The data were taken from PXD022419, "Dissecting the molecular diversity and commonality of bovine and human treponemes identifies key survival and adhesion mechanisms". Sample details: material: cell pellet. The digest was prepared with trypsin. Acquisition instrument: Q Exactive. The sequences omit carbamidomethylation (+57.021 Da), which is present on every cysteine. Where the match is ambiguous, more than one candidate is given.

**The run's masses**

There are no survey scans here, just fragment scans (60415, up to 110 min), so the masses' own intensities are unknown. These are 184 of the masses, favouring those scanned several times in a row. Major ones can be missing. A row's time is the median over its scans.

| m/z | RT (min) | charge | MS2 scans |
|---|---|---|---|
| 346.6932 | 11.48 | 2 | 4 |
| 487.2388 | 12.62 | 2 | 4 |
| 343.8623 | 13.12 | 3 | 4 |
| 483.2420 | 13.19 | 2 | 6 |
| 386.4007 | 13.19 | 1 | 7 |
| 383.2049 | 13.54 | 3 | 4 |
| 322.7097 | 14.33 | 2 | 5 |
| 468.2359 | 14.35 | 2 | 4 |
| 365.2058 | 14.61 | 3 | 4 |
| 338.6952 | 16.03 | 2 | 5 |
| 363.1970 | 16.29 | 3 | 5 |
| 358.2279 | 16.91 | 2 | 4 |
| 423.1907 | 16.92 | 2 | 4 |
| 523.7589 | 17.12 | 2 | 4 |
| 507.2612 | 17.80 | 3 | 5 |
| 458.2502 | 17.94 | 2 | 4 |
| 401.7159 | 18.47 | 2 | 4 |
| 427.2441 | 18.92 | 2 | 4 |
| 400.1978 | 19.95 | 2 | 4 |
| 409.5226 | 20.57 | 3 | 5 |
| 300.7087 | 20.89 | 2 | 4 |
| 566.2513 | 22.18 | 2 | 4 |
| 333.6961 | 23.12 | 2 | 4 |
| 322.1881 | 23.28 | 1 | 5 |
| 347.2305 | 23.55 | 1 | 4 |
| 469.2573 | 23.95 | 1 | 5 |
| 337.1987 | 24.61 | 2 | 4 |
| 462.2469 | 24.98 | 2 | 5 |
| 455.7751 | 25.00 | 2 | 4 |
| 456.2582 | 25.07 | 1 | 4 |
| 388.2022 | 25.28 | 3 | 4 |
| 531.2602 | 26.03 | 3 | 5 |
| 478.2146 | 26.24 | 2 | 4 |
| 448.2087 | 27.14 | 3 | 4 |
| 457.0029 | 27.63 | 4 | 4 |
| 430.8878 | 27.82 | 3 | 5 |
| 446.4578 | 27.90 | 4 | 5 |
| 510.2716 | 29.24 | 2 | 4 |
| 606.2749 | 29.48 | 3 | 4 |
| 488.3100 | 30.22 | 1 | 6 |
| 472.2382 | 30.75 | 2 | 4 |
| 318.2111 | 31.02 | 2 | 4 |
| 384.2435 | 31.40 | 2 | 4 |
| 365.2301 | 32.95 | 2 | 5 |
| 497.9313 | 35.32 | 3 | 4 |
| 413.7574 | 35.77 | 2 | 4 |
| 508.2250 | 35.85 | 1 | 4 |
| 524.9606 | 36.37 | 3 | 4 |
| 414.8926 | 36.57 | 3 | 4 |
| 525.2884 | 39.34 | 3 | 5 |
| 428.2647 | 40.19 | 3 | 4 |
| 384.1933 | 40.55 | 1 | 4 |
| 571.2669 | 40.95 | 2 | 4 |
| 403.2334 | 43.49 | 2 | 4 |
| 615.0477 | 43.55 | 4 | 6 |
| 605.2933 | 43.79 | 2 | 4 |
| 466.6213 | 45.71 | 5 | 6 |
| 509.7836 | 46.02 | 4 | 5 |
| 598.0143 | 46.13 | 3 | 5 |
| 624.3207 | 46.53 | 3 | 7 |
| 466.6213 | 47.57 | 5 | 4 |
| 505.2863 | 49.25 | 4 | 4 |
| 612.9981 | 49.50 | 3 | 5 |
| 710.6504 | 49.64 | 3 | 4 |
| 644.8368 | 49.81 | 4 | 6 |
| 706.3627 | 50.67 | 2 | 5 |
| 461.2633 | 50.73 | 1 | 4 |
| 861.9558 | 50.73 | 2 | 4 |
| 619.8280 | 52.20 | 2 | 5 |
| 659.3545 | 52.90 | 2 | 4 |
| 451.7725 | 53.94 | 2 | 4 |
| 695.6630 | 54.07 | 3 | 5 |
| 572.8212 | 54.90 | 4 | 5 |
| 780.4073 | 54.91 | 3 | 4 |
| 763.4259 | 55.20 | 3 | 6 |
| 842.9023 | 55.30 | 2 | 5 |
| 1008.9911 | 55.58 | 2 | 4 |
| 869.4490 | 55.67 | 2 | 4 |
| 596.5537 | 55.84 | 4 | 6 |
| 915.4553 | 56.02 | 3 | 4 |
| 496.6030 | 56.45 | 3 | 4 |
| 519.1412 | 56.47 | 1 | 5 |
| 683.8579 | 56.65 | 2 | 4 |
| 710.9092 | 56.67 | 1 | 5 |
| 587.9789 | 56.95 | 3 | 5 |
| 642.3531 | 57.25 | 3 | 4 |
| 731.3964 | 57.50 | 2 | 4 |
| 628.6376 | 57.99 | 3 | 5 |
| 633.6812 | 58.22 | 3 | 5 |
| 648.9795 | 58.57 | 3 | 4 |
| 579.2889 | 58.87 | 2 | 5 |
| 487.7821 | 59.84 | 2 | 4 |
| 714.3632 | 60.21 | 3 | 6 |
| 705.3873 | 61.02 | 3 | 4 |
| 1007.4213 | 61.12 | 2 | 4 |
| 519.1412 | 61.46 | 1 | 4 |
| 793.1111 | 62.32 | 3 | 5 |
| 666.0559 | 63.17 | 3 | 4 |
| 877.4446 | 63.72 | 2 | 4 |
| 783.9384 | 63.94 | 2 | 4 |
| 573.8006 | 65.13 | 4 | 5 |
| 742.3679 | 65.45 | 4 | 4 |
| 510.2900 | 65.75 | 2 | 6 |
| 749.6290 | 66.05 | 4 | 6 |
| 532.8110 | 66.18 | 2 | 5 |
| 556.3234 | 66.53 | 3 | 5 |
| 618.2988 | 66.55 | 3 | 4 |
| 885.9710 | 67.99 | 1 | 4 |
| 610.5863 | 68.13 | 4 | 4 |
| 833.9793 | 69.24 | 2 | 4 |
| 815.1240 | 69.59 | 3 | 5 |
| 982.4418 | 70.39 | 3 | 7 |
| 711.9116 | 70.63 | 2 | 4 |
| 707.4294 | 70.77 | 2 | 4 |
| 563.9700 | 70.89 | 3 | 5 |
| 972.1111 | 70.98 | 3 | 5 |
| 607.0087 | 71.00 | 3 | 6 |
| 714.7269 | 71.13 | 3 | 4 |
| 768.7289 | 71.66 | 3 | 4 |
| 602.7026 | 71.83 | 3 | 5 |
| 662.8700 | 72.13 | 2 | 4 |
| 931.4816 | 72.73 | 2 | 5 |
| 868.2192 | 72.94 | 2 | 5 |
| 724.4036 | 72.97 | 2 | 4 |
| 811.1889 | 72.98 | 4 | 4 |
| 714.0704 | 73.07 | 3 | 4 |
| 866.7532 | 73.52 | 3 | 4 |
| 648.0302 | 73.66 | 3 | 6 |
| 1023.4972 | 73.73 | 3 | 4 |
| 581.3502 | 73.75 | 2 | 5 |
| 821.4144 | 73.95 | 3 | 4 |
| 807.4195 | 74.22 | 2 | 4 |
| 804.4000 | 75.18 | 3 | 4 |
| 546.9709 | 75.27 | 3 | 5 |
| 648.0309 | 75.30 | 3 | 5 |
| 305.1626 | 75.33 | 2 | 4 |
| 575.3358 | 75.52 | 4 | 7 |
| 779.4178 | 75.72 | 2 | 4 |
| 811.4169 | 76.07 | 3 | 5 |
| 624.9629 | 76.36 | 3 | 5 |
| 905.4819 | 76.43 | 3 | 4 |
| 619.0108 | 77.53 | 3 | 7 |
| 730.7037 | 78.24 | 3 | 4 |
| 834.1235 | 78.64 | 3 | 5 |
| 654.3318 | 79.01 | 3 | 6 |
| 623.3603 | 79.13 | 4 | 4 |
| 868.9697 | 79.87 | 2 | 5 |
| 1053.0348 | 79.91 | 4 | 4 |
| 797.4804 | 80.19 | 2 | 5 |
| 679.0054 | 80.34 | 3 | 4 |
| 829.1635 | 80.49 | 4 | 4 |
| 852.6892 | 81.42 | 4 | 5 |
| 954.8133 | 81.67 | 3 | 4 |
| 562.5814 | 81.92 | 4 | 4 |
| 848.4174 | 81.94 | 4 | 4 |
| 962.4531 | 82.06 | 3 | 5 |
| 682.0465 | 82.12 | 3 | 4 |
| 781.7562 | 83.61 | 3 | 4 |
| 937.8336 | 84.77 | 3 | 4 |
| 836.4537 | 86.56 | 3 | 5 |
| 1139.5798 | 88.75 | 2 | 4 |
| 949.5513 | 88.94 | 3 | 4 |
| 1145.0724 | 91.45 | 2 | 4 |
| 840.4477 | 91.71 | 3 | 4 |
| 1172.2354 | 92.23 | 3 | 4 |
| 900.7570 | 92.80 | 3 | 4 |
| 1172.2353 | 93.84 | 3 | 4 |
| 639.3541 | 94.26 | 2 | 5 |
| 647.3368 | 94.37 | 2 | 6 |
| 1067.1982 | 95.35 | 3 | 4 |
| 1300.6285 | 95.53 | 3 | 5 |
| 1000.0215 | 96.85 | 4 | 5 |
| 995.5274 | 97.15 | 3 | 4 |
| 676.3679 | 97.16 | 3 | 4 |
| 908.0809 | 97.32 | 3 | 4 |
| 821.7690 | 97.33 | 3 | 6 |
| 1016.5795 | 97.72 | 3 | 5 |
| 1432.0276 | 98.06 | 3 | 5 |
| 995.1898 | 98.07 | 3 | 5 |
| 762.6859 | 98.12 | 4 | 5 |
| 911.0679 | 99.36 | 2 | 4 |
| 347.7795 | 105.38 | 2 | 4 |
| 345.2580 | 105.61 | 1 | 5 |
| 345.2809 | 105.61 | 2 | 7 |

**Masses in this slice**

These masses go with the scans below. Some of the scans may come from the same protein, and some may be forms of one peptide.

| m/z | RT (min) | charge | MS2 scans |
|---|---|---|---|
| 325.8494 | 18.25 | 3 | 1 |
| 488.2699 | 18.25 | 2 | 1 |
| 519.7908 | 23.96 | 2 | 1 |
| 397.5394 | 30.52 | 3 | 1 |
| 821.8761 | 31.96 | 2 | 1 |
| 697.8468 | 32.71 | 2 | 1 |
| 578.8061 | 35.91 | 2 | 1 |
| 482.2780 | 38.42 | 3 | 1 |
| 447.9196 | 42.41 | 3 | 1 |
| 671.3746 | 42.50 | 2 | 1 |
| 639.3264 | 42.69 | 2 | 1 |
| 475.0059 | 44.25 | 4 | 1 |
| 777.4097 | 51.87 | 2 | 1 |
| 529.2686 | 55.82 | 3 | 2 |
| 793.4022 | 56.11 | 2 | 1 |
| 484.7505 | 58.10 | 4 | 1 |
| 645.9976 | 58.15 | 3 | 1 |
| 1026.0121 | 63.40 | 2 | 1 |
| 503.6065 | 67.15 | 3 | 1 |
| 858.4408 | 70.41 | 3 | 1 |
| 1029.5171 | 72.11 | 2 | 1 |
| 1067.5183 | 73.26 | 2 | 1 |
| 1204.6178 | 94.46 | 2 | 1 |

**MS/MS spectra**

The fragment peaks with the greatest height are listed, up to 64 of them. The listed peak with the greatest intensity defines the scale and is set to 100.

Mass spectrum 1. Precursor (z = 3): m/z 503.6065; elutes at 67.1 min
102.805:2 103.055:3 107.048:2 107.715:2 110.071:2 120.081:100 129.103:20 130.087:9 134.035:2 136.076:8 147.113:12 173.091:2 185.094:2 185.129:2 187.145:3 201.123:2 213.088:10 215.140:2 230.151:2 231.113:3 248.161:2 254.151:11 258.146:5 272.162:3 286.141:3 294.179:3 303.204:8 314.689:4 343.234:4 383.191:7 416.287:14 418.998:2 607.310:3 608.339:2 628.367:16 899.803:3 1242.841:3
Possible identities:
- ITGVFTDFPDIGVK | 90%
Protein: glycerophosphodiester phosphodiesterase (glpQ, A0A0B7GSJ1, Treponema phagedenis)
Fragment annotation: 120.081 is imm. F | 129.103 is y(1)-H2O+ | 130.087 is y(1)-NH3+ | 147.113 is y(1)+ | 185.094 is internal PD-CO | 187.145 is a(2)+ | 213.088 is internal PD | 215.140 is b(2)+ | 254.151 is b(3)-H2O+ | 258.146 is internal TGV | 272.162 is b(3)+ | 286.141 is internal DIG | 303.204 is y(3)+ | 314.689 is y(6)++ | 383.191 is internal PDIG | 416.287 is y(4)+ | 628.367 is y(6)+

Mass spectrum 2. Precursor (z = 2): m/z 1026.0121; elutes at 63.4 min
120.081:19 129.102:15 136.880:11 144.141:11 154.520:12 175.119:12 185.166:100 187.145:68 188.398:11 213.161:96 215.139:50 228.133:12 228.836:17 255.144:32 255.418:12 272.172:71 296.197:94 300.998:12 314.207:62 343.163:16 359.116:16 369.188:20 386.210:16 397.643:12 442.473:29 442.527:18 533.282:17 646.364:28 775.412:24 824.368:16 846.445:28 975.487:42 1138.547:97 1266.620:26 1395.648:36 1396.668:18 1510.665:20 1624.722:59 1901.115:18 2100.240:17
Possible identities:
- VLTINDEQYEAELFNPR | 99%
Protein: PD-(D/E)XK nuclease family protein (FUT82_04025, A0AAE6IRX3, Treponema phagedenis)
Fragment annotation: 120.081 is imm. F | 175.119 is y(1)+ | 185.166 is a(2)+ | 187.145 is internal LT-CO | 213.161 is b(2)+ | 215.139 is internal LT | 228.133 is internal IN | 255.144 is y(2)-NH3+ | 272.172 is y(2)+ | 296.197 is b(3)-H2O+ | 314.207 is b(3)+ | 343.163 is internal IND | 369.188 is y(3)-NH3+ | 386.210 is y(3)+ | 533.282 is y(4)+ | 646.364 is y(5)+ | 775.412 is y(6)+ | 846.445 is y(7)+ | 975.487 is y(8)+ | 1138.547 is y(9)+ | 1266.620 is y(10)+ | 1395.648 is y(11)+ | 1510.665 is y(12)+ | 1624.722 is y(13)+

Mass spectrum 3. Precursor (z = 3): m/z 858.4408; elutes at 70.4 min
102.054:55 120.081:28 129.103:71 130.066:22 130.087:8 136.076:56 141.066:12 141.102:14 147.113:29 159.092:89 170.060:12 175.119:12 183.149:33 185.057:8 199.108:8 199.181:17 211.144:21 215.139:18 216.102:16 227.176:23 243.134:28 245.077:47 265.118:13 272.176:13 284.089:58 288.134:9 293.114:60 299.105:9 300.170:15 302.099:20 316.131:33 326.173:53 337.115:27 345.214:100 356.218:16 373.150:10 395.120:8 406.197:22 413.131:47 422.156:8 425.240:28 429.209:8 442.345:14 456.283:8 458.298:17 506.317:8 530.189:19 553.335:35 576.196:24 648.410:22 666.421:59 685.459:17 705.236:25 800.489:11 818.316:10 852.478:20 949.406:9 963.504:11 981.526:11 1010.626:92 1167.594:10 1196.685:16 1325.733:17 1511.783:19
Possible identities:
- EGDEYEILIWEGEPIDVKIPTK | 99%
Protein: Elongation factor P (efp, A0A0B7GVF3, Treponema phagedenis)
Fragment annotation: 102.054 is a(1)+ | 129.103 is y(1)-H2O+ | 130.087 is y(1)-NH3+ | 136.076 is imm. Y | 147.113 is y(1)+ | 159.092 is imm. W | 183.149 is internal PI-CO | 199.108 is internal PT | 199.181 is internal IL-CO | 211.144 is internal PI | 215.139 is internal EI-CO | 227.176 is internal IL | 243.134 is internal EI | 245.077 is internal DE | 265.118 is internal EY-CO | 272.176 is internal IW-CO | 284.089 is b(3)-H2O+ | 288.134 is internal WE-CO | 293.114 is internal EY | 300.170 is internal IW | 302.099 is b(3)+ | 316.131 is internal WE | 326.173 is internal PID | 345.214 is y(3)+ | 356.218 is internal EIL | 373.150 is internal WEG | 406.197 is internal YEI | 413.131 is b(4)-H2O+ | 422.156 is internal EYE | 425.240 is internal PIDV | 456.283 is internal IDVK | 458.298 is y(4)+ | 553.335 is internal PIDVK | 576.196 is b(5)-H2O+ | 666.421 is internal PIDVKI | 685.459 is y(6)+ | 705.236 is b(6)-H2O+ | 800.489 is y(7)+ | 818.316 is b(7)-H2O+ | 1010.626 is y(9)+ | 1196.685 is y(11)+ | 1325.733 is y(12)+

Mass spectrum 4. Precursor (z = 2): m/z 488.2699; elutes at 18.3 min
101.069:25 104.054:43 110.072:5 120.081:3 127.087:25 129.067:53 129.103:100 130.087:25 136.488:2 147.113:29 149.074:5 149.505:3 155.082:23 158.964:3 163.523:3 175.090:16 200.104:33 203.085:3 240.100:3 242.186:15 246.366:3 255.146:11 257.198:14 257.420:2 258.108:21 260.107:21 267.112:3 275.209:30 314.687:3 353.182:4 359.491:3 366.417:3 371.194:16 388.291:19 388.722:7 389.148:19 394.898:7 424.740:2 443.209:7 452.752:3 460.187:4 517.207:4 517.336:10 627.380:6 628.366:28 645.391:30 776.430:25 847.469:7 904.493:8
Possible identities:
- AGAMQEIKK | 99%
Protein: glycerophosphodiester phosphodiesterase (glpQ, A0A0B7GSJ1, Treponema phagedenis)
Fragment annotation: 104.054 is imm. M | 129.067 is b(2)+ | 129.103 is y(1)-H2O+ | 130.087 is y(1)-NH3+ | 147.113 is y(1)+ | 175.090 is internal AM-CO | 200.104 is b(3)+ | 203.085 is internal AM | 240.100 is internal QE-H2O | 242.186 is internal IK | 257.198 is y(2)-H2O+ | 258.108 is internal QE | 260.107 is internal MQ | 275.209 is y(2)+ | 314.687 is y(5)-NH3++ | 353.182 is internal QEI-H2O | 371.194 is internal QEI | 388.291 is y(3)+ | 388.722 is y(6)++ | 389.148 is internal MQE | 452.752 is y(8)++ | 460.187 is internal AMQE | 517.336 is y(4)+ | 627.380 is y(5)-H2O+ | 628.366 is y(5)-NH3+ | 645.391 is y(5)+ | 776.430 is y(6)+ | 847.469 is y(7)+ | 904.493 is y(8)+

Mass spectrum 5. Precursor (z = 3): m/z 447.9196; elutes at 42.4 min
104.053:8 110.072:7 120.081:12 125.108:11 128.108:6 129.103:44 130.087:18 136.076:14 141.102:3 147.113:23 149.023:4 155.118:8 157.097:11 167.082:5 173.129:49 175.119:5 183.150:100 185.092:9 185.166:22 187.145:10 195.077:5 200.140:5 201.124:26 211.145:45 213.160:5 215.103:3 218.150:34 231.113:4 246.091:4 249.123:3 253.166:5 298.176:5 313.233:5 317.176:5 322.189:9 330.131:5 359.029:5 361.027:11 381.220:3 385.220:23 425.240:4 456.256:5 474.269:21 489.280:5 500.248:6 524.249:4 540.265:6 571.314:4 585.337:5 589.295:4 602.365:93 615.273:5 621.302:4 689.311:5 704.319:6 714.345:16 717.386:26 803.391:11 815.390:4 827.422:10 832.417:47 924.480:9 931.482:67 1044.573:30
Possible identities:
- LSPLVDDIRDAK | 99%
Protein: glycerophosphodiester phosphodiesterase (glpQ, A0A0B7GSJ1, Treponema phagedenis)
Fragment annotation: 129.103 is y(1)-H2O+ | 130.087 is y(1)-NH3+ | 147.113 is y(1)+ | 157.097 is internal SP-CO | 167.082 is internal SP-H2O | 173.129 is a(2)+ | 183.150 is internal PL-CO | 185.092 is internal SP | 185.166 is internal LV-CO | 200.140 is y(2)-H2O+ | 201.124 is b(2)+ | 211.145 is internal PL | 213.160 is internal LV | 215.103 is internal VD | 218.150 is y(2)+ | 298.176 is b(3)+ | 330.131 is internal VDD | 385.220 is internal DIR | 425.240 is internal PLVD | 456.256 is internal IRDA | 489.280 is y(4)+ | 500.248 is internal DDIR | 540.265 is internal PLVDD | 571.314 is y(10)++ | 585.337 is y(5)-NH3+ | 602.365 is y(5)+ | 717.386 is y(6)+ | 815.390 is y(7)-NH3+ | 832.417 is y(7)+ | 931.482 is y(8)+ | 1044.573 is y(9)+

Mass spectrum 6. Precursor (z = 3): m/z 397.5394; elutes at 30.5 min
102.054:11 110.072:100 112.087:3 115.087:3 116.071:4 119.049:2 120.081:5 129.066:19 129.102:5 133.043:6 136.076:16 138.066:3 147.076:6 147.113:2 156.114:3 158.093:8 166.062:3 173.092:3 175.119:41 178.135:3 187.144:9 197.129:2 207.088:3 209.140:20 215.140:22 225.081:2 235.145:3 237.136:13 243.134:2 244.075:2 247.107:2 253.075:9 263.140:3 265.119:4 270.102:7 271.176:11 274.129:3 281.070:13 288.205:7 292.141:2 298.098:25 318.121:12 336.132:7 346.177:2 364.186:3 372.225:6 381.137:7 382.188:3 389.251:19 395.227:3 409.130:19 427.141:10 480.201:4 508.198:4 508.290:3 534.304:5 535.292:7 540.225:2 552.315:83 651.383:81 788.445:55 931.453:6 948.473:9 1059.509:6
Possible identities:
- LECHVYTIR | 99%
Protein: glycerophosphodiester phosphodiesterase (glpQ, A0A0B7GSJ1, Treponema phagedenis)
Fragment annotation: 102.054 is imm. E | 110.072 is imm. H | 112.087 is imm. R-NH3 | 133.043 is imm. C(cam) | 136.076 is imm. Y | 158.093 is y(1)-NH3+ | 175.119 is y(1)+ | 209.140 is internal HV-CO | 215.140 is a(2)+ | 235.145 is internal VY-CO | 237.136 is internal HV | 243.134 is b(2)+ | 247.107 is internal YT-H2O | 263.140 is internal VY | 265.119 is internal YT | 270.102 is internal CH-CO | 271.176 is y(2)-NH3+ | 288.205 is y(2)+ | 298.098 is internal CH | 346.177 is internal VYT-H2O | 364.186 is internal VYT | 372.225 is y(3)-NH3+ | 389.251 is y(3)+ | 409.130 is internal ECH-H2O | 427.141 is internal ECH | 534.304 is y(4)-H2O+ | 535.292 is y(4)-NH3+ | 540.225 is b(4)+ | 552.315 is y(4)+ | 651.383 is y(5)+ | 788.445 is y(6)+ | 931.453 is y(7)-NH3+ | 948.473 is y(7)+ | 1059.509 is y(8)-H2O+

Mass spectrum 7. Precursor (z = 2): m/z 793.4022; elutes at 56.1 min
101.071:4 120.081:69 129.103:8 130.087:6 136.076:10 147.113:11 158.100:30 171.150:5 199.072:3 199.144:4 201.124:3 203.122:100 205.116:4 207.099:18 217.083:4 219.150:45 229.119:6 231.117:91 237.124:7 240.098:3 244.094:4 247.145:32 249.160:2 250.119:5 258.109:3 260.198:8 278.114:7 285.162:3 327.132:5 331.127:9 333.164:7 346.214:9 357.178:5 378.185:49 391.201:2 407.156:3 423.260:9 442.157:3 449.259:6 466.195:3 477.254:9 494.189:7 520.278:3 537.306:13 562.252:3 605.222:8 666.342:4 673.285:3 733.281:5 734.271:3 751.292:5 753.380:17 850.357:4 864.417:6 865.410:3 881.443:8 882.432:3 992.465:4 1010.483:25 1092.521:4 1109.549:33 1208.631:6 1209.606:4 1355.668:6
Possible identities:
- MVFVVEQSENYIK | 99%
Protein: Elongation factor P (efp, A0A0B7GVF3, Treponema phagedenis)
Fragment annotation: 101.071 is imm. Q | 120.081 is imm. F | 129.103 is y(1)-H2O+ | 130.087 is y(1)-NH3+ | 136.076 is imm. Y | 147.113 is y(1)+ | 171.150 is internal VV-CO | 199.072 is internal SE-H2O | 199.144 is internal VV | 201.124 is internal VE-CO | 203.122 is a(2)+ | 217.083 is internal SE | 219.150 is internal VF-CO | 229.119 is internal VE | 231.117 is b(2)+ | 240.098 is internal EQ-H2O | 244.094 is internal EN | 247.145 is internal VF | 250.119 is internal NY-CO | 258.109 is internal EQ | 260.198 is y(2)+ | 278.114 is internal NY | 331.127 is internal SEN | 346.214 is internal VFV | 357.178 is internal VEQ | 378.185 is b(3)+ | 391.201 is internal NYI | 407.156 is internal ENY | 423.260 is y(3)+ | 449.259 is a(4)+ | 477.254 is b(4)+ | 494.189 is internal SENY | 520.278 is y(4)-NH3+ | 537.306 is y(4)+ | 666.342 is y(5)+ | 753.380 is y(6)+ | 864.417 is y(7)-NH3+ | 881.443 is y(7)+ | 992.465 is y(8)-H2O+ | 1010.483 is y(8)+ | 1092.521 is y(9)-NH3+ | 1109.549 is y(9)+

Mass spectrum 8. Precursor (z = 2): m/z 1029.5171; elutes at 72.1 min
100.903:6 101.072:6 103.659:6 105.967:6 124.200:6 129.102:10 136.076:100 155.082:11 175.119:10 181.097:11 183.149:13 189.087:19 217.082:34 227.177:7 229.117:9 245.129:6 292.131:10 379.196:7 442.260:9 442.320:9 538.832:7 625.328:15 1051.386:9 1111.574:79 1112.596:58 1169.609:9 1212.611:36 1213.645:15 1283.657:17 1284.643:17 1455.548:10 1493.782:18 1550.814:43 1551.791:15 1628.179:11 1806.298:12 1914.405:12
Possible identities:
- SEYQGPLATPFIESLYSR | 90%
Protein: PD-(D/E)XK nuclease family protein (FUT82_04025, A0AAE6IRX3, Treponema phagedenis)
Fragment annotation: 101.072 is imm. Q | 136.076 is imm. Y | 155.082 is internal GP | 175.119 is y(1)+ | 189.087 is a(2)+ | 217.082 is b(2)+ | 245.129 is y(2)-NH3+ | 625.328 is y(5)+ | 1111.574 is y(9)+ | 1212.611 is y(10)+ | 1283.657 is y(11)+ | 1493.782 is y(13)+ | 1550.814 is y(14)+

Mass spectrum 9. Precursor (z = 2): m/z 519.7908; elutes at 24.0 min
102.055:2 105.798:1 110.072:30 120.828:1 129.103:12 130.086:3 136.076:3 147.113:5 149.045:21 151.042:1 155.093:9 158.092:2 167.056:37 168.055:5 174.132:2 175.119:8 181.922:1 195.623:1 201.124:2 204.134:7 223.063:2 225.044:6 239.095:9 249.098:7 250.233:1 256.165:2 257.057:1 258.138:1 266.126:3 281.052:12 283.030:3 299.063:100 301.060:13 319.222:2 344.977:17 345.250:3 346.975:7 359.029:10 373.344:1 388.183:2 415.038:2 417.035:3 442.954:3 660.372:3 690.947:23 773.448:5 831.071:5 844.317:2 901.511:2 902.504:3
Possible identities:
- HQIAALTER | 98%
Protein: PD-(D/E)XK nuclease family protein (FUT82_04025, A0AAE6IRX3, Treponema phagedenis)
Fragment annotation: 102.055 is imm. E | 110.072 is imm. H | 158.092 is y(1)-NH3+ | 175.119 is y(1)+ | 249.098 is b(2)-NH3+ | 266.126 is b(2)+ | 388.183 is y(3)-NH3+ | 660.372 is y(6)+ | 773.448 is y(7)+ | 901.511 is y(8)+

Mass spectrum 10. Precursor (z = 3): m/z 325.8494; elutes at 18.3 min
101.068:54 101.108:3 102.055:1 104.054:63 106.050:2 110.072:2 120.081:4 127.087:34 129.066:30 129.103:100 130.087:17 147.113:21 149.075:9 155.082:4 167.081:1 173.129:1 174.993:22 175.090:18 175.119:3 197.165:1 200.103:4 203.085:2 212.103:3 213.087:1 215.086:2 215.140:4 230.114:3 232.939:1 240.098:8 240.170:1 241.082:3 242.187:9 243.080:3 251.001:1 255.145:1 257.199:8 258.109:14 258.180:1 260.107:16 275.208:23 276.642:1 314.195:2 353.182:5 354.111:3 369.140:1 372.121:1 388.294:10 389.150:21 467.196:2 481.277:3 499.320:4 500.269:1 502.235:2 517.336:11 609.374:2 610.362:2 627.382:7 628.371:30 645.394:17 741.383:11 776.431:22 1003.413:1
Same neutral mass as scan 4, in a different charge state and at about the same time. Shared peaks include that scan's b(2)+, b(3)+, y(1)+, y(2)+, y(3)+, y(4)+, y(5)+ and y(6)+.
Possible identities:
- AGAMQEIKK | 99%
Protein: glycerophosphodiester phosphodiesterase (glpQ, A0A0B7GSJ1, Treponema phagedenis)
Fragment annotation: 101.108 is imm. K | 102.055 is imm. E | 104.054 is imm. M | 129.066 is b(2)+ | 129.103 is y(1)-H2O+ | 130.087 is y(1)-NH3+ | 147.113 is y(1)+ | 200.103 is b(3)+ | 257.199 is y(2)-H2O+ | 258.180 is y(2)-NH3+ | 260.107 is internal GAM | 275.208 is y(2)+ | 314.195 is y(5)-H2O++ | 388.294 is y(3)+ | 389.150 is internal MQE | 499.320 is y(4)-H2O+ | 502.235 is internal MQEI | 517.336 is y(4)+ | 627.382 is y(5)-H2O+ | 628.371 is y(5)-NH3+ | 645.394 is y(5)+ | 776.431 is y(6)+

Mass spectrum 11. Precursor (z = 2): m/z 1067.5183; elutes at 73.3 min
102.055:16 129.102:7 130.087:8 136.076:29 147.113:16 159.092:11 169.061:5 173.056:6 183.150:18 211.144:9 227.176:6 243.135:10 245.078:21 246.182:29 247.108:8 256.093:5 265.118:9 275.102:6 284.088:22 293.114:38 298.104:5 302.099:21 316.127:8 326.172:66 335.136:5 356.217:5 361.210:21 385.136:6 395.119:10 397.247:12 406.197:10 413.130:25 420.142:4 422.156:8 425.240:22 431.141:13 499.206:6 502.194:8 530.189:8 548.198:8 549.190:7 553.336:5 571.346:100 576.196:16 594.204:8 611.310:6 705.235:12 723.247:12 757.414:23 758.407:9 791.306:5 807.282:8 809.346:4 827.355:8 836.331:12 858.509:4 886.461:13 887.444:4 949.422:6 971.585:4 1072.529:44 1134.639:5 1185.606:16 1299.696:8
Relative to scan 3, the neutral mass is about 439.28 Da lighter. Recurring here: that scan's b(3)+ and y(1)+. Moved by the same mass: that scan's y(6)+ to 246.182 (y(2)+ here), y(7)+ to 361.210 (y(3)+ here), y(9)+ to 571.346 (y(5)+ here), y(11)+ to 757.414 (y(7)+ here), y(12)+ to 886.461 (y(8)+ here).
Possible identities:
- EGDEYEILIWEGEPIDVK | 99%
Protein: Elongation factor P (efp, A0A0B7GVF3, Treponema phagedenis)
Fragment annotation: 102.055 is a(1)+ | 129.102 is y(1)-H2O+ | 130.087 is y(1)-NH3+ | 136.076 is imm. Y | 147.113 is y(1)+ | 159.092 is imm. W | 169.061 is b(2)-H2O+ | 173.056 is internal GD | 183.150 is internal PI-CO | 211.144 is internal PI | 227.176 is internal IL | 243.135 is internal EI | 245.078 is internal DE | 246.182 is y(2)+ | 265.118 is internal EY-CO | 275.102 is internal EY-H2O | 284.088 is b(3)-H2O+ | 293.114 is internal EY | 302.099 is b(3)+ | 326.172 is internal PID | 356.217 is internal EIL | 361.210 is y(3)+ | 406.197 is internal YEI | 413.130 is b(4)-H2O+ | 422.156 is internal EYE | 425.240 is internal PIDV | 431.141 is b(4)+ | 502.194 is internal WEGE | 553.336 is y(5)-H2O+ | 571.346 is y(5)+ | 576.196 is b(5)-H2O+ | 594.204 is b(5)+ | 705.235 is b(6)-H2O+ | 723.247 is b(6)+ | 757.414 is y(7)+ | 836.331 is b(7)+ | 886.461 is y(8)+ | 949.422 is b(8)+ | 1072.529 is y(9)+ | 1185.606 is y(10)+

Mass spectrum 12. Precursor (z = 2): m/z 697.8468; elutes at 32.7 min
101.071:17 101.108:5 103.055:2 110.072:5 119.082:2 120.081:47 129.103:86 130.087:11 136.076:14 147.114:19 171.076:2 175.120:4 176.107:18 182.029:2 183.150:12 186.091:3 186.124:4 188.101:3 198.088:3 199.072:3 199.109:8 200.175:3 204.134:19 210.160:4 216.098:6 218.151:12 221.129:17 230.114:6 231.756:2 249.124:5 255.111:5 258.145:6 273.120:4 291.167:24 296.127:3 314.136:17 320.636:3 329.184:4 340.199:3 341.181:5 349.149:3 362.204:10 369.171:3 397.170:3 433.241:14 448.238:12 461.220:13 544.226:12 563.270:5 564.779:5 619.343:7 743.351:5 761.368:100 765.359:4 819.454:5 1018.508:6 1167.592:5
Possible identities:
- FTQSGIPTDTEAK | 99%
Protein: PD-(D/E)XK nuclease family protein (FUT82_04025, A0AAE6IRX3, Treponema phagedenis)
Fragment annotation: 101.071 is imm. Q | 101.108 is imm. K | 120.081 is imm. F | 129.103 is y(1)-H2O+ | 130.087 is y(1)-NH3+ | 147.114 is y(1)+ | 218.151 is y(2)+ | 221.129 is a(2)+ | 249.124 is b(2)+ | 255.111 is internal QSG-H2O | 258.145 is internal SGI | 273.120 is internal QSG | 296.127 is internal PTD-H2O | 314.136 is internal PTD | 329.184 is y(3)-H2O+ | 448.238 is y(4)+ | 544.226 is internal PTDTE | 563.270 is y(5)+ | 564.779 is y(11)-H2O++ | 743.351 is y(7)-H2O+ | 761.368 is y(7)+ | 1018.508 is y(10)+
Probable co-eluting peptide: KVGSGFTVSVAASGK, charge 2, m/z 697.89; its peaks: 204.134 is y(2)+ | 291.167 is y(3)+ | 362.204 is y(4)+ | 433.241 is y(5)+ | 619.343 is y(7)+ | 819.454 is y(9)+

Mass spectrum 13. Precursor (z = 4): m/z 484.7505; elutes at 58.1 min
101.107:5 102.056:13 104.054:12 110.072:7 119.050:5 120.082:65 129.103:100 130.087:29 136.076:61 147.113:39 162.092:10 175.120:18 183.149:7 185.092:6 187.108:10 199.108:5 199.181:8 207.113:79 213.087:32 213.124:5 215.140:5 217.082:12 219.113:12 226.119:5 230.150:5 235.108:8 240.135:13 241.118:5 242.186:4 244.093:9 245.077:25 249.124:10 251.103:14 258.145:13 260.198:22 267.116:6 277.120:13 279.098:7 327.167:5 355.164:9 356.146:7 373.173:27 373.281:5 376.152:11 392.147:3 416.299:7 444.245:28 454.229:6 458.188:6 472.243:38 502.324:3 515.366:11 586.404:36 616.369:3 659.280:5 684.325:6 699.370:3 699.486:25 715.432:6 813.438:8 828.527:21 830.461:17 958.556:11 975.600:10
Possible identities:
- KEDVPDYMKDVNELLK | 99%
Protein: glycerophosphodiester phosphodiesterase (glpQ, A0A0B7GSJ1, Treponema phagedenis)
Fragment annotation: 101.107 is a(1)+ | 102.056 is imm. E | 104.054 is imm. M | 129.103 is y(1)-H2O+ | 130.087 is y(1)-NH3+ | 136.076 is imm. Y | 147.113 is y(1)+ | 230.150 is a(2)+ | 240.135 is b(2)-H2O+ | 241.118 is b(2)-NH3+ | 242.186 is y(2)-H2O+ | 258.145 is b(2)+ | 260.198 is y(2)+ | 355.164 is b(3)-H2O+ | 356.146 is b(3)-NH3+ | 373.173 is b(3)+ | 373.281 is y(3)+ | 376.152 is internal PDY | 444.245 is a(4)+ | 454.229 is b(4)-H2O+ | 458.188 is internal DVNE | 472.243 is b(4)+ | 502.324 is y(4)+ | 616.369 is y(5)+ | 684.325 is b(6)+ | 715.432 is y(6)+ | 813.438 is y(7)-NH3+ | 830.461 is y(7)+ | 958.556 is y(8)+
Probable co-eluting peptide: SFDEFEIAVLKR, charge 3, m/z 485.26; its peaks: 175.120 is y(1)+ | 235.108 is b(2)+ | 416.299 is y(3)+ | 515.366 is y(4)+ | 586.404 is y(5)+ | 699.486 is y(6)+ | 828.527 is y(7)+ | 975.600 is y(8)+

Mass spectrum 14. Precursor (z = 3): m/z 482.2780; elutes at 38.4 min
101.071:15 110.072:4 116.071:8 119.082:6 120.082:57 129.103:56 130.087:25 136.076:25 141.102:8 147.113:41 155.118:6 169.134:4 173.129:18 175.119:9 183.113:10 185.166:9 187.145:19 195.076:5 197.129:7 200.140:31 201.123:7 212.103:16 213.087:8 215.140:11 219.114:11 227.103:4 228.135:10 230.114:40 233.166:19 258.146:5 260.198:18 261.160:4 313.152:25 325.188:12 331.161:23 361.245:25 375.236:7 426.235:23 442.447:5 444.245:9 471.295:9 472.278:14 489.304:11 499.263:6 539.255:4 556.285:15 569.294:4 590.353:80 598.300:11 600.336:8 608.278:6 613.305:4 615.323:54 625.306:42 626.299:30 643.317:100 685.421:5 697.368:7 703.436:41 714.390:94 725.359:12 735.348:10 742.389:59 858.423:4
Possible identities:
- NLRDGSVLTQTIK | 99%
Protein: Elongation factor P (efp, A0A0B7GVF3, Treponema phagedenis)
Fragment annotation: 101.071 is imm. Q | 129.103 is y(1)-H2O+ | 130.087 is y(1)-NH3+ | 147.113 is y(1)+ | 187.145 is internal LT-CO | 197.129 is internal LT-H2O | 200.140 is a(2)+ | 212.103 is internal TQ-H2O | 215.140 is internal LT | 228.135 is b(2)+ | 230.114 is internal TQ | 260.198 is y(2)+ | 313.152 is internal TQT-H2O | 331.161 is internal TQT | 361.245 is y(3)+ | 444.245 is internal LTQT | 471.295 is y(4)-H2O+ | 472.278 is y(4)-NH3+ | 489.304 is y(4)+ | 499.263 is b(4)+ | 539.255 is b(5)-NH3+ | 556.285 is b(5)+ | 590.353 is y(5)+ | 600.336 is y(11)-H2O++ | 615.323 is a(6)+ | 625.306 is b(6)-H2O+ | 643.317 is b(6)+ | 685.421 is y(6)-H2O+ | 703.436 is y(6)+ | 714.390 is a(7)+ | 725.359 is b(7)-NH3+ | 742.389 is b(7)+

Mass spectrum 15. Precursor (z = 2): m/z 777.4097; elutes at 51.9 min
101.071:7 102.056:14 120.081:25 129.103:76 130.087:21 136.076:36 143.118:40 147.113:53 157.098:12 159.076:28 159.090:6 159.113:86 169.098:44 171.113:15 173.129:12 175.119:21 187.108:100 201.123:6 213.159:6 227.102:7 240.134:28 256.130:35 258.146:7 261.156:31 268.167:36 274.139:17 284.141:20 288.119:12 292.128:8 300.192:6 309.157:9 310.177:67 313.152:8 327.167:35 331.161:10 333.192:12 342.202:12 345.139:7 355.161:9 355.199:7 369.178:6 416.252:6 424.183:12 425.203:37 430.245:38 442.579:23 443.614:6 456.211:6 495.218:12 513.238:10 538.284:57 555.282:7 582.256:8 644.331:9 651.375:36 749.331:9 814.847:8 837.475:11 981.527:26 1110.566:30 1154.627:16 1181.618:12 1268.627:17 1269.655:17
Possible identities:
- VSVSAEGSSVLLDYK | 99%
Protein: PD-(D/E)XK nuclease family protein (FUT82_04025, A0AAE6IRX3, Treponema phagedenis)
Fragment annotation: 102.056 is imm. E | 129.103 is y(1)-H2O+ | 130.087 is y(1)-NH3+ | 136.076 is imm. Y | 147.113 is y(1)+ | 159.076 is internal SA | 159.113 is a(2)+ | 169.098 is b(2)-H2O+ | 187.108 is b(2)+ | 213.159 is internal VL | 240.134 is internal VSA-H2O | 256.130 is internal SVS-H2O | 258.146 is internal VSA | 268.167 is b(3)-H2O+ | 274.139 is internal SVS | 288.119 is internal SAE | 300.192 is internal SVL | 310.177 is y(2)+ | 331.161 is internal GSSV | 342.202 is internal LLD | 345.139 is internal SAEG | 355.199 is b(4)-H2O+ | 425.203 is y(3)+ | 538.284 is y(4)+ | 555.282 is b(6)-H2O+ | 651.375 is y(5)+ | 837.475 is y(7)+ | 981.527 is y(9)+ | 1110.566 is y(10)+ | 1181.618 is y(11)+ | 1268.627 is y(12)+

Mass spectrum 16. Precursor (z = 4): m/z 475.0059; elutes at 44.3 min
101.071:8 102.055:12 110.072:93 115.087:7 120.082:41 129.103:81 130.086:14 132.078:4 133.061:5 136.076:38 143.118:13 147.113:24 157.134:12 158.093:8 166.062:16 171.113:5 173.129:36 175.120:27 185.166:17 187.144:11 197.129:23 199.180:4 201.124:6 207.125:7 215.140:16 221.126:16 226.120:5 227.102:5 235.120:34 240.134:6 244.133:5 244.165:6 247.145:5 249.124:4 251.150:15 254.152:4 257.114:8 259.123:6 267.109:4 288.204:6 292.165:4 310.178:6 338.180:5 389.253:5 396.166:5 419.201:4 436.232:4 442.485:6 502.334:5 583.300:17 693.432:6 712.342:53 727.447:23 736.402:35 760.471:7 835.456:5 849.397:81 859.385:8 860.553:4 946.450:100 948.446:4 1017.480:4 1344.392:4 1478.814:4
Possible identities: unidentified

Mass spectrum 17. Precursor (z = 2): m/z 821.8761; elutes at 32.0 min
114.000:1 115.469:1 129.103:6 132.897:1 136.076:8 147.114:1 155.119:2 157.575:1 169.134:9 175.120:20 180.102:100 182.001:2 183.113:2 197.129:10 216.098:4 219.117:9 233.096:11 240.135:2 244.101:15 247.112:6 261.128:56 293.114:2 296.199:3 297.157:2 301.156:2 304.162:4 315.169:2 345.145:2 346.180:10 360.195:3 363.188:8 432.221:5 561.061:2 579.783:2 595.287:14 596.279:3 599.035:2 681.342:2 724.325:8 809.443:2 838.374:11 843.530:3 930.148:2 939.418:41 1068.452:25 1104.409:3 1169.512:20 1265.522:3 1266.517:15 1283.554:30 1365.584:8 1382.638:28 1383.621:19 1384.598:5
Possible identities:
- IM[Oxidation]VNTETNEYQER | 99%
Protein: Elongation factor P (efp, A0A0B7GVF3, Treponema phagedenis)
Fragment annotation: 136.076 is imm. Y | 175.120 is y(1)+ | 197.129 is b(2)-CH4SO+ | 216.098 is internal NT | 219.117 is internal M[Oxidation]V-CO | 247.112 is internal M[Oxidation]V | 261.128 is b(2)+ | 293.114 is internal EY | 296.199 is b(3)-CH4SO+ | 297.157 is internal VNT-H2O | 304.162 is y(2)+ | 315.169 is internal VNT | 345.145 is internal NTE | 360.195 is b(3)+ | 432.221 is y(3)+ | 595.287 is y(4)+ | 724.325 is y(5)+ | 838.374 is y(6)+ | 939.418 is y(7)+ | 1068.452 is y(8)+ | 1169.512 is y(9)+ | 1266.517 is y(10)-NH3+ | 1283.554 is y(10)+ | 1365.584 is y(11)-NH3+ | 1382.638 is y(11)+

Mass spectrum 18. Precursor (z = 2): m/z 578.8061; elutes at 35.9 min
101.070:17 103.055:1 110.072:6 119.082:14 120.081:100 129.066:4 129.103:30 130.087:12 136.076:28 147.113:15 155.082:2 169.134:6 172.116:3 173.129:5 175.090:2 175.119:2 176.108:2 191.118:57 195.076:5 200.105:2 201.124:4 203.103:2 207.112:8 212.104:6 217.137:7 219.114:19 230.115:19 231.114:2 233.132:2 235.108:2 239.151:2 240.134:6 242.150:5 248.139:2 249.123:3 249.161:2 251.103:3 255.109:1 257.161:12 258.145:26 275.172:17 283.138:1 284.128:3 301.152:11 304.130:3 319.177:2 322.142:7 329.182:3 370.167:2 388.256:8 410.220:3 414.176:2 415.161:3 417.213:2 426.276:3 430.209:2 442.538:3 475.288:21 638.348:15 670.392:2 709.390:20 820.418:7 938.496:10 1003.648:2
Possible identities:
- AFTQAYSIQK | 99%
Protein: PD-(D/E)XK nuclease family protein (FUT82_04025, A0AAE6IRX3, Treponema phagedenis)
Fragment annotation: 101.070 is imm. Q | 120.081 is imm. F | 129.103 is y(1)-H2O+ | 130.087 is y(1)-NH3+ | 136.076 is imm. Y | 147.113 is y(1)+ | 173.129 is internal SI-CO | 191.118 is a(2)+ | 200.105 is internal QA | 201.124 is internal SI | 207.112 is internal AY-CO | 212.104 is internal TQ-H2O | 219.114 is b(2)+ | 230.115 is internal TQ | 231.114 is internal FT-H2O | 235.108 is internal AY | 242.150 is internal IQ | 249.123 is internal FT | 251.103 is internal YS | 257.161 is y(2)-H2O+ | 258.145 is y(2)-NH3+ | 275.172 is y(2)+ | 301.152 is internal TQA | 304.130 is internal AYS-H2O | 322.142 is internal AYS | 329.182 is internal SIQ | 388.256 is y(3)+ | 410.220 is y(7)-H2O++ | 430.209 is b(4)-H2O+ | 475.288 is y(4)+ | 638.348 is y(5)+ | 709.390 is y(6)+ | 820.418 is y(7)-NH3+ | 938.496 is y(8)+

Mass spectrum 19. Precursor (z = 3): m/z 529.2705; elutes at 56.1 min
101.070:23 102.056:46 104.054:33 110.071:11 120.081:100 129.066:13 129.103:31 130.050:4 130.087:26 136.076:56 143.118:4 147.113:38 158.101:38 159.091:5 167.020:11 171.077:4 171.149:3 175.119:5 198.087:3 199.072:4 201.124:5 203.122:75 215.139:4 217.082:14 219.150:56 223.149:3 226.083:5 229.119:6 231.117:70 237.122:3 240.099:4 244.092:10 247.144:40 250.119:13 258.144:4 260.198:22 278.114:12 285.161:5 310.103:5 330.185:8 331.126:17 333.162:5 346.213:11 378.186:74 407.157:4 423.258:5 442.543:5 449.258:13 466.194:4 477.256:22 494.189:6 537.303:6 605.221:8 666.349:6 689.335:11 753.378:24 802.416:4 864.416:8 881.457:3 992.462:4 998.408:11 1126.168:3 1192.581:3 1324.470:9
The same neutral mass as scan 7, at another charge and at about the same time. Shared peaks include that scan's b(3)+, b(4)+, y(1)+, y(2)+, y(3)+, y(4)+, y(5)+ and y(6)+.
Possible identities:
- MVFVVEQSENYIK | 99%
Protein: Elongation factor P (efp, A0A0B7GVF3, Treponema phagedenis)
Fragment annotation: 101.070 is imm. Q | 102.056 is imm. E | 104.054 is imm. M | 120.081 is imm. F | 129.103 is y(1)-H2O+ | 130.087 is y(1)-NH3+ | 136.076 is imm. Y | 147.113 is y(1)+ | 199.072 is internal SE-H2O | 201.124 is internal VE-CO | 203.122 is a(2)+ | 217.082 is internal SE | 219.150 is internal VF-CO | 226.083 is internal EN-H2O | 229.119 is internal VE | 231.117 is b(2)+ | 244.092 is internal EN | 247.144 is internal VF | 250.119 is internal NY-CO | 260.198 is y(2)+ | 278.114 is internal NY | 331.126 is internal SEN | 346.213 is internal VFV | 378.186 is b(3)+ | 407.157 is internal ENY | 423.258 is y(3)+ | 449.258 is a(4)+ | 477.256 is b(4)+ | 494.189 is internal SENY | 537.303 is y(4)+ | 666.349 is y(5)+ | 753.378 is y(6)+ | 864.416 is y(7)-NH3+ | 992.462 is y(8)-H2O+

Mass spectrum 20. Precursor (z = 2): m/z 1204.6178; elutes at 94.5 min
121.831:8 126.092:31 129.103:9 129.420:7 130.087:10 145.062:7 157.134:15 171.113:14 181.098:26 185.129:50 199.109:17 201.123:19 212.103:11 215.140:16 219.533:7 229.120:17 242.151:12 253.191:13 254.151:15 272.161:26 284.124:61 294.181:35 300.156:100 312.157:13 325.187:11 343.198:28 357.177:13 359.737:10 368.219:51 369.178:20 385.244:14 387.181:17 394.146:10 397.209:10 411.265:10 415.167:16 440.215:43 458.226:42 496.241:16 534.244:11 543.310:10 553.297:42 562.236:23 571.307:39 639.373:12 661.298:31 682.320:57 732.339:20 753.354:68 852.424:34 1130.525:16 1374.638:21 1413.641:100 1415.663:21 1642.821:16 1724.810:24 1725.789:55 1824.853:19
Possible identities:
- ALDLTGLPTLPADMFVAWDSFK | 99%
Protein: PD-(D/E)XK nuclease family protein (FUT82_04025, A0AAE6IRX3, Treponema phagedenis)
Fragment annotation: 129.103 is y(1)-H2O+ | 130.087 is y(1)-NH3+ | 157.134 is a(2)+ | 171.113 is internal GL | 181.098 is internal PT-H2O | 185.129 is b(2)+ | 199.109 is internal PT | 201.123 is internal LD-CO | 215.140 is internal LT | 229.120 is internal LD | 272.161 is a(3)+ | 284.124 is internal PAD | 294.181 is y(2)+ | 300.156 is b(3)+ | 385.244 is internal LTGL | 397.209 is internal LPAD | 415.167 is internal PADM | 496.241 is y(4)+ | 543.310 is a(6)+ | 553.297 is b(6)-H2O+ | 562.236 is internal PADMF | 571.307 is b(6)+ | 661.298 is internal PADMFV | 682.320 is y(5)+ | 753.354 is y(6)+ | 852.424 is y(7)+ | 1130.525 is y(9)+ | 1413.641 is y(12)+ | 1724.810 is y(15)+

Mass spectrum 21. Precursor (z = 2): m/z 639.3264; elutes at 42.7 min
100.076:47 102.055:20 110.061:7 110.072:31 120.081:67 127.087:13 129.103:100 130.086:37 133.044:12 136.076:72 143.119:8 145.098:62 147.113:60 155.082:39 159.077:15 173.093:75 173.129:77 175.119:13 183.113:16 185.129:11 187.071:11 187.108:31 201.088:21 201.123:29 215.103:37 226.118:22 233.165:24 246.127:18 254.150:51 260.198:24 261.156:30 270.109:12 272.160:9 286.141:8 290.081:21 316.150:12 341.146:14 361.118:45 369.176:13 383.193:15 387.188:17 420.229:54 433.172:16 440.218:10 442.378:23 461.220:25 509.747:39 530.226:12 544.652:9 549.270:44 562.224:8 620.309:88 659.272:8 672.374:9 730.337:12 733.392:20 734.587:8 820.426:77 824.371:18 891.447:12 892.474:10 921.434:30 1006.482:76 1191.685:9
Possible identities:
- ATVDASIAECIK | 99%
Protein: PD-(D/E)XK nuclease family protein (FUT82_04025, A0AAE6IRX3, Treponema phagedenis)
Fragment annotation: 102.055 is imm. E | 129.103 is y(1)-H2O+ | 130.086 is y(1)-NH3+ | 133.044 is imm. C(cam) | 145.098 is a(2)+ | 147.113 is y(1)+ | 155.082 is b(2)-H2O+ | 159.077 is internal AS | 173.093 is b(2)+ | 173.129 is internal TV-CO | 183.113 is internal TV-H2O | 185.129 is internal IA | 187.071 is internal DA | 187.108 is internal VD-CO | 201.088 is internal AE | 201.123 is internal TV | 215.103 is internal VD | 254.150 is b(3)-H2O+ | 260.198 is y(2)+ | 272.160 is b(3)+ | 286.141 is internal VDA | 290.081 is internal EC | 316.150 is internal TVD | 361.118 is internal AEC | 369.176 is b(4)-H2O+ | 387.188 is b(4)+ | 420.229 is y(3)+ | 440.218 is b(5)-H2O+ | 549.270 is y(4)+ | 620.309 is y(5)+ | 733.392 is y(6)+ | 820.426 is y(7)+ | 1006.482 is y(9)+

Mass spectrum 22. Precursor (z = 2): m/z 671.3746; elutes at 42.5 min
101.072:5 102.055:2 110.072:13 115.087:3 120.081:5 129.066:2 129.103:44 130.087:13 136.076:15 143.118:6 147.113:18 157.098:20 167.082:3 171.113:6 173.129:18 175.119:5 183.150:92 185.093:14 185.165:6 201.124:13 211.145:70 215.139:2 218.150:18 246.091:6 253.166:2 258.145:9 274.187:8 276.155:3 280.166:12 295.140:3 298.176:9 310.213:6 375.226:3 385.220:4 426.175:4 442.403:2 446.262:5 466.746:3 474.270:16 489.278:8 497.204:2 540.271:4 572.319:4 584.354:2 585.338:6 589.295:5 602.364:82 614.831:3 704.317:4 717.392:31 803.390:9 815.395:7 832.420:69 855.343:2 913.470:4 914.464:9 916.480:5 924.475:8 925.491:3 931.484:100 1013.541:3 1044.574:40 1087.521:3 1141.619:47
The same neutral mass as scan 5, in a different charge state and at about the same time. The peaks in common include that scan's y(1)+, y(2)+, y(4)+, y(5)+, y(6)+, y(7)+, y(8)+ and y(9)+.
Possible identities:
- LSPLVDDIRDAK | 99%
Protein: glycerophosphodiester phosphodiesterase (glpQ, A0A0B7GSJ1, Treponema phagedenis)
Fragment annotation: 129.103 is y(1)-H2O+ | 130.087 is y(1)-NH3+ | 147.113 is y(1)+ | 157.098 is internal SP-CO | 167.082 is internal SP-H2O | 173.129 is a(2)+ | 183.150 is internal PL-CO | 185.093 is internal SP | 201.124 is b(2)+ | 211.145 is internal PL | 218.150 is y(2)+ | 280.166 is b(3)-H2O+ | 298.176 is b(3)+ | 310.213 is internal PLV | 385.220 is internal DIR | 489.278 is y(4)+ | 540.271 is internal PLVDD | 584.354 is y(5)-H2O+ | 585.338 is y(5)-NH3+ | 602.364 is y(5)+ | 614.831 is y(11)++ | 717.392 is y(6)+ | 815.395 is y(7)-NH3+ | 832.420 is y(7)+ | 913.470 is y(8)-H2O+ | 914.464 is y(8)-NH3+ | 931.484 is y(8)+ | 1044.574 is y(9)+ | 1141.619 is y(10)+

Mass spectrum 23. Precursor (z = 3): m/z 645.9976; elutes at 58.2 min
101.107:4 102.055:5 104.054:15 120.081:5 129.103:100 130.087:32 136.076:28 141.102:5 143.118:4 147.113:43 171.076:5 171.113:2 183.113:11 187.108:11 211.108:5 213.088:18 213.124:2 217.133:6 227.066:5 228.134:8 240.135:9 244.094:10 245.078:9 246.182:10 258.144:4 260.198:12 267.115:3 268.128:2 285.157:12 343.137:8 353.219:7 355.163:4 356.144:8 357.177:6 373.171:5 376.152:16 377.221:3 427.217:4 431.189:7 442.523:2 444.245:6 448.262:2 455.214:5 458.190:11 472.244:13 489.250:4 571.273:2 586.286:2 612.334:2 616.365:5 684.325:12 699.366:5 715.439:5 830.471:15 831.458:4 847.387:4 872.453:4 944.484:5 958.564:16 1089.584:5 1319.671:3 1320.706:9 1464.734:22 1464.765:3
Same neutral mass as scan 13, at another charge and at about the same time. Shared peaks include that scan's b(4)+, b(6)+, y(1)+, y(2)+, y(5)+, y(6)+, y(7)+ and y(8)+.
Possible identities:
- KEDVPDYMKDVNELLK | 99%
Protein: glycerophosphodiester phosphodiesterase (glpQ, A0A0B7GSJ1, Treponema phagedenis)
Fragment annotation: 101.107 is a(1)+ | 102.055 is imm. E | 104.054 is imm. M | 129.103 is y(1)-H2O+ | 130.087 is y(1)-NH3+ | 136.076 is imm. Y | 147.113 is y(1)+ | 213.088 is internal PD | 227.066 is internal ED-H2O | 240.135 is b(2)-H2O+ | 244.094 is internal NE | 245.078 is internal ED | 258.144 is b(2)+ | 260.198 is y(2)+ | 355.163 is b(3)-H2O+ | 356.144 is b(3)-NH3+ | 357.177 is internal NEL | 373.171 is b(3)+ | 376.152 is internal PDY | 444.245 is a(4)+ | 455.214 is b(4)-NH3+ | 458.190 is internal DVNE | 472.244 is b(4)+ | 616.365 is y(5)+ | 684.325 is b(6)+ | 715.439 is y(6)+ | 830.471 is y(7)+ | 847.387 is b(7)+ | 958.564 is y(8)+ | 1089.584 is y(9)+ | 1464.734 is y(12)+

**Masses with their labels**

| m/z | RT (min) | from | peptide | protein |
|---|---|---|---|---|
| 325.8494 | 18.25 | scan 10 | AGAMQEIKK | glpQ |
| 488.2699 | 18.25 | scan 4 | AGAMQEIKK | glpQ |
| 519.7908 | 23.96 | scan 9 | HQIAALTER | PD-(D/E)XK nuclease family protein (A0AAE6IRX3) |
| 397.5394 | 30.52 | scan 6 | LECHVYTIR | glpQ |
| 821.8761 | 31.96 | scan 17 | IM[Oxidation]VNTETNEYQER | efp |
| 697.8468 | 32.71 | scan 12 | FTQSGIPTDTEAK | PD-(D/E)XK nuclease family protein (A0AAE6IRX3) |
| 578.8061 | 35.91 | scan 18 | AFTQAYSIQK | PD-(D/E)XK nuclease family protein (A0AAE6IRX3) |
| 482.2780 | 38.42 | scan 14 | NLRDGSVLTQTIK | efp |
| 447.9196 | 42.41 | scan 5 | LSPLVDDIRDAK | glpQ |
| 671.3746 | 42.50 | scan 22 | LSPLVDDIRDAK | glpQ |
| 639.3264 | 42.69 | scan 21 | ATVDASIAECIK | PD-(D/E)XK nuclease family protein (A0AAE6IRX3) |
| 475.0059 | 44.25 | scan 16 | unknown | - |
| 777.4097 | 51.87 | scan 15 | VSVSAEGSSVLLDYK | PD-(D/E)XK nuclease family protein (A0AAE6IRX3) |
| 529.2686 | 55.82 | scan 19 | MVFVVEQSENYIK | efp |
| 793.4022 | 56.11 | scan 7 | MVFVVEQSENYIK | efp |
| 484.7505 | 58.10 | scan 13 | KEDVPDYMKDVNELLK | glpQ |
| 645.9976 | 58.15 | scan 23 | KEDVPDYMKDVNELLK | glpQ |
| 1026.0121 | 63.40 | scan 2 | VLTINDEQYEAELFNPR | PD-(D/E)XK nuclease family protein (A0AAE6IRX3) |
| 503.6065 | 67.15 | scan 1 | ITGVFTDFPDIGVK | glpQ |
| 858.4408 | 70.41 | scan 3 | EGDEYEILIWEGEPIDVKIPTK | efp |
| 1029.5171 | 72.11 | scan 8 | SEYQGPLATPFIESLYSR | PD-(D/E)XK nuclease family protein (A0AAE6IRX3) |
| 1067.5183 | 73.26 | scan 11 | EGDEYEILIWEGEPIDVK | efp |
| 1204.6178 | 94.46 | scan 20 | ALDLTGLPTLPADMFVAWDSFK | PD-(D/E)XK nuclease family protein (A0AAE6IRX3) |

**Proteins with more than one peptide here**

- Scans 1, 4, 5, 6, 10, 13, 22 and 23: 5 peptides of glycerophosphodiester phosphodiesterase (glpQ, A0A0B7GSJ1, Treponema phagedenis). These scans cover residues 259-267, 292-328 and 336-349 of its 357 residues.
- Scans 2, 8, 9, 12, 15, 18, 20 and 21: 8 peptides of PD-(D/E)XK nuclease family protein (FUT82_04025, A0AAE6IRX3, Treponema phagedenis). These scans cover residues 8-19, 44-65, 139-151, 583-592, 616-624, 657-673, 721-738 and 782-796 of its 923 residues.
- Scans 3, 7, 11, 14, 17 and 19: 5 peptides of Elongation factor P (efp, A0A0B7GVF3, Treponema phagedenis). These scans cover residues 43-55, 107-141 and 172-184 of its 187 residues.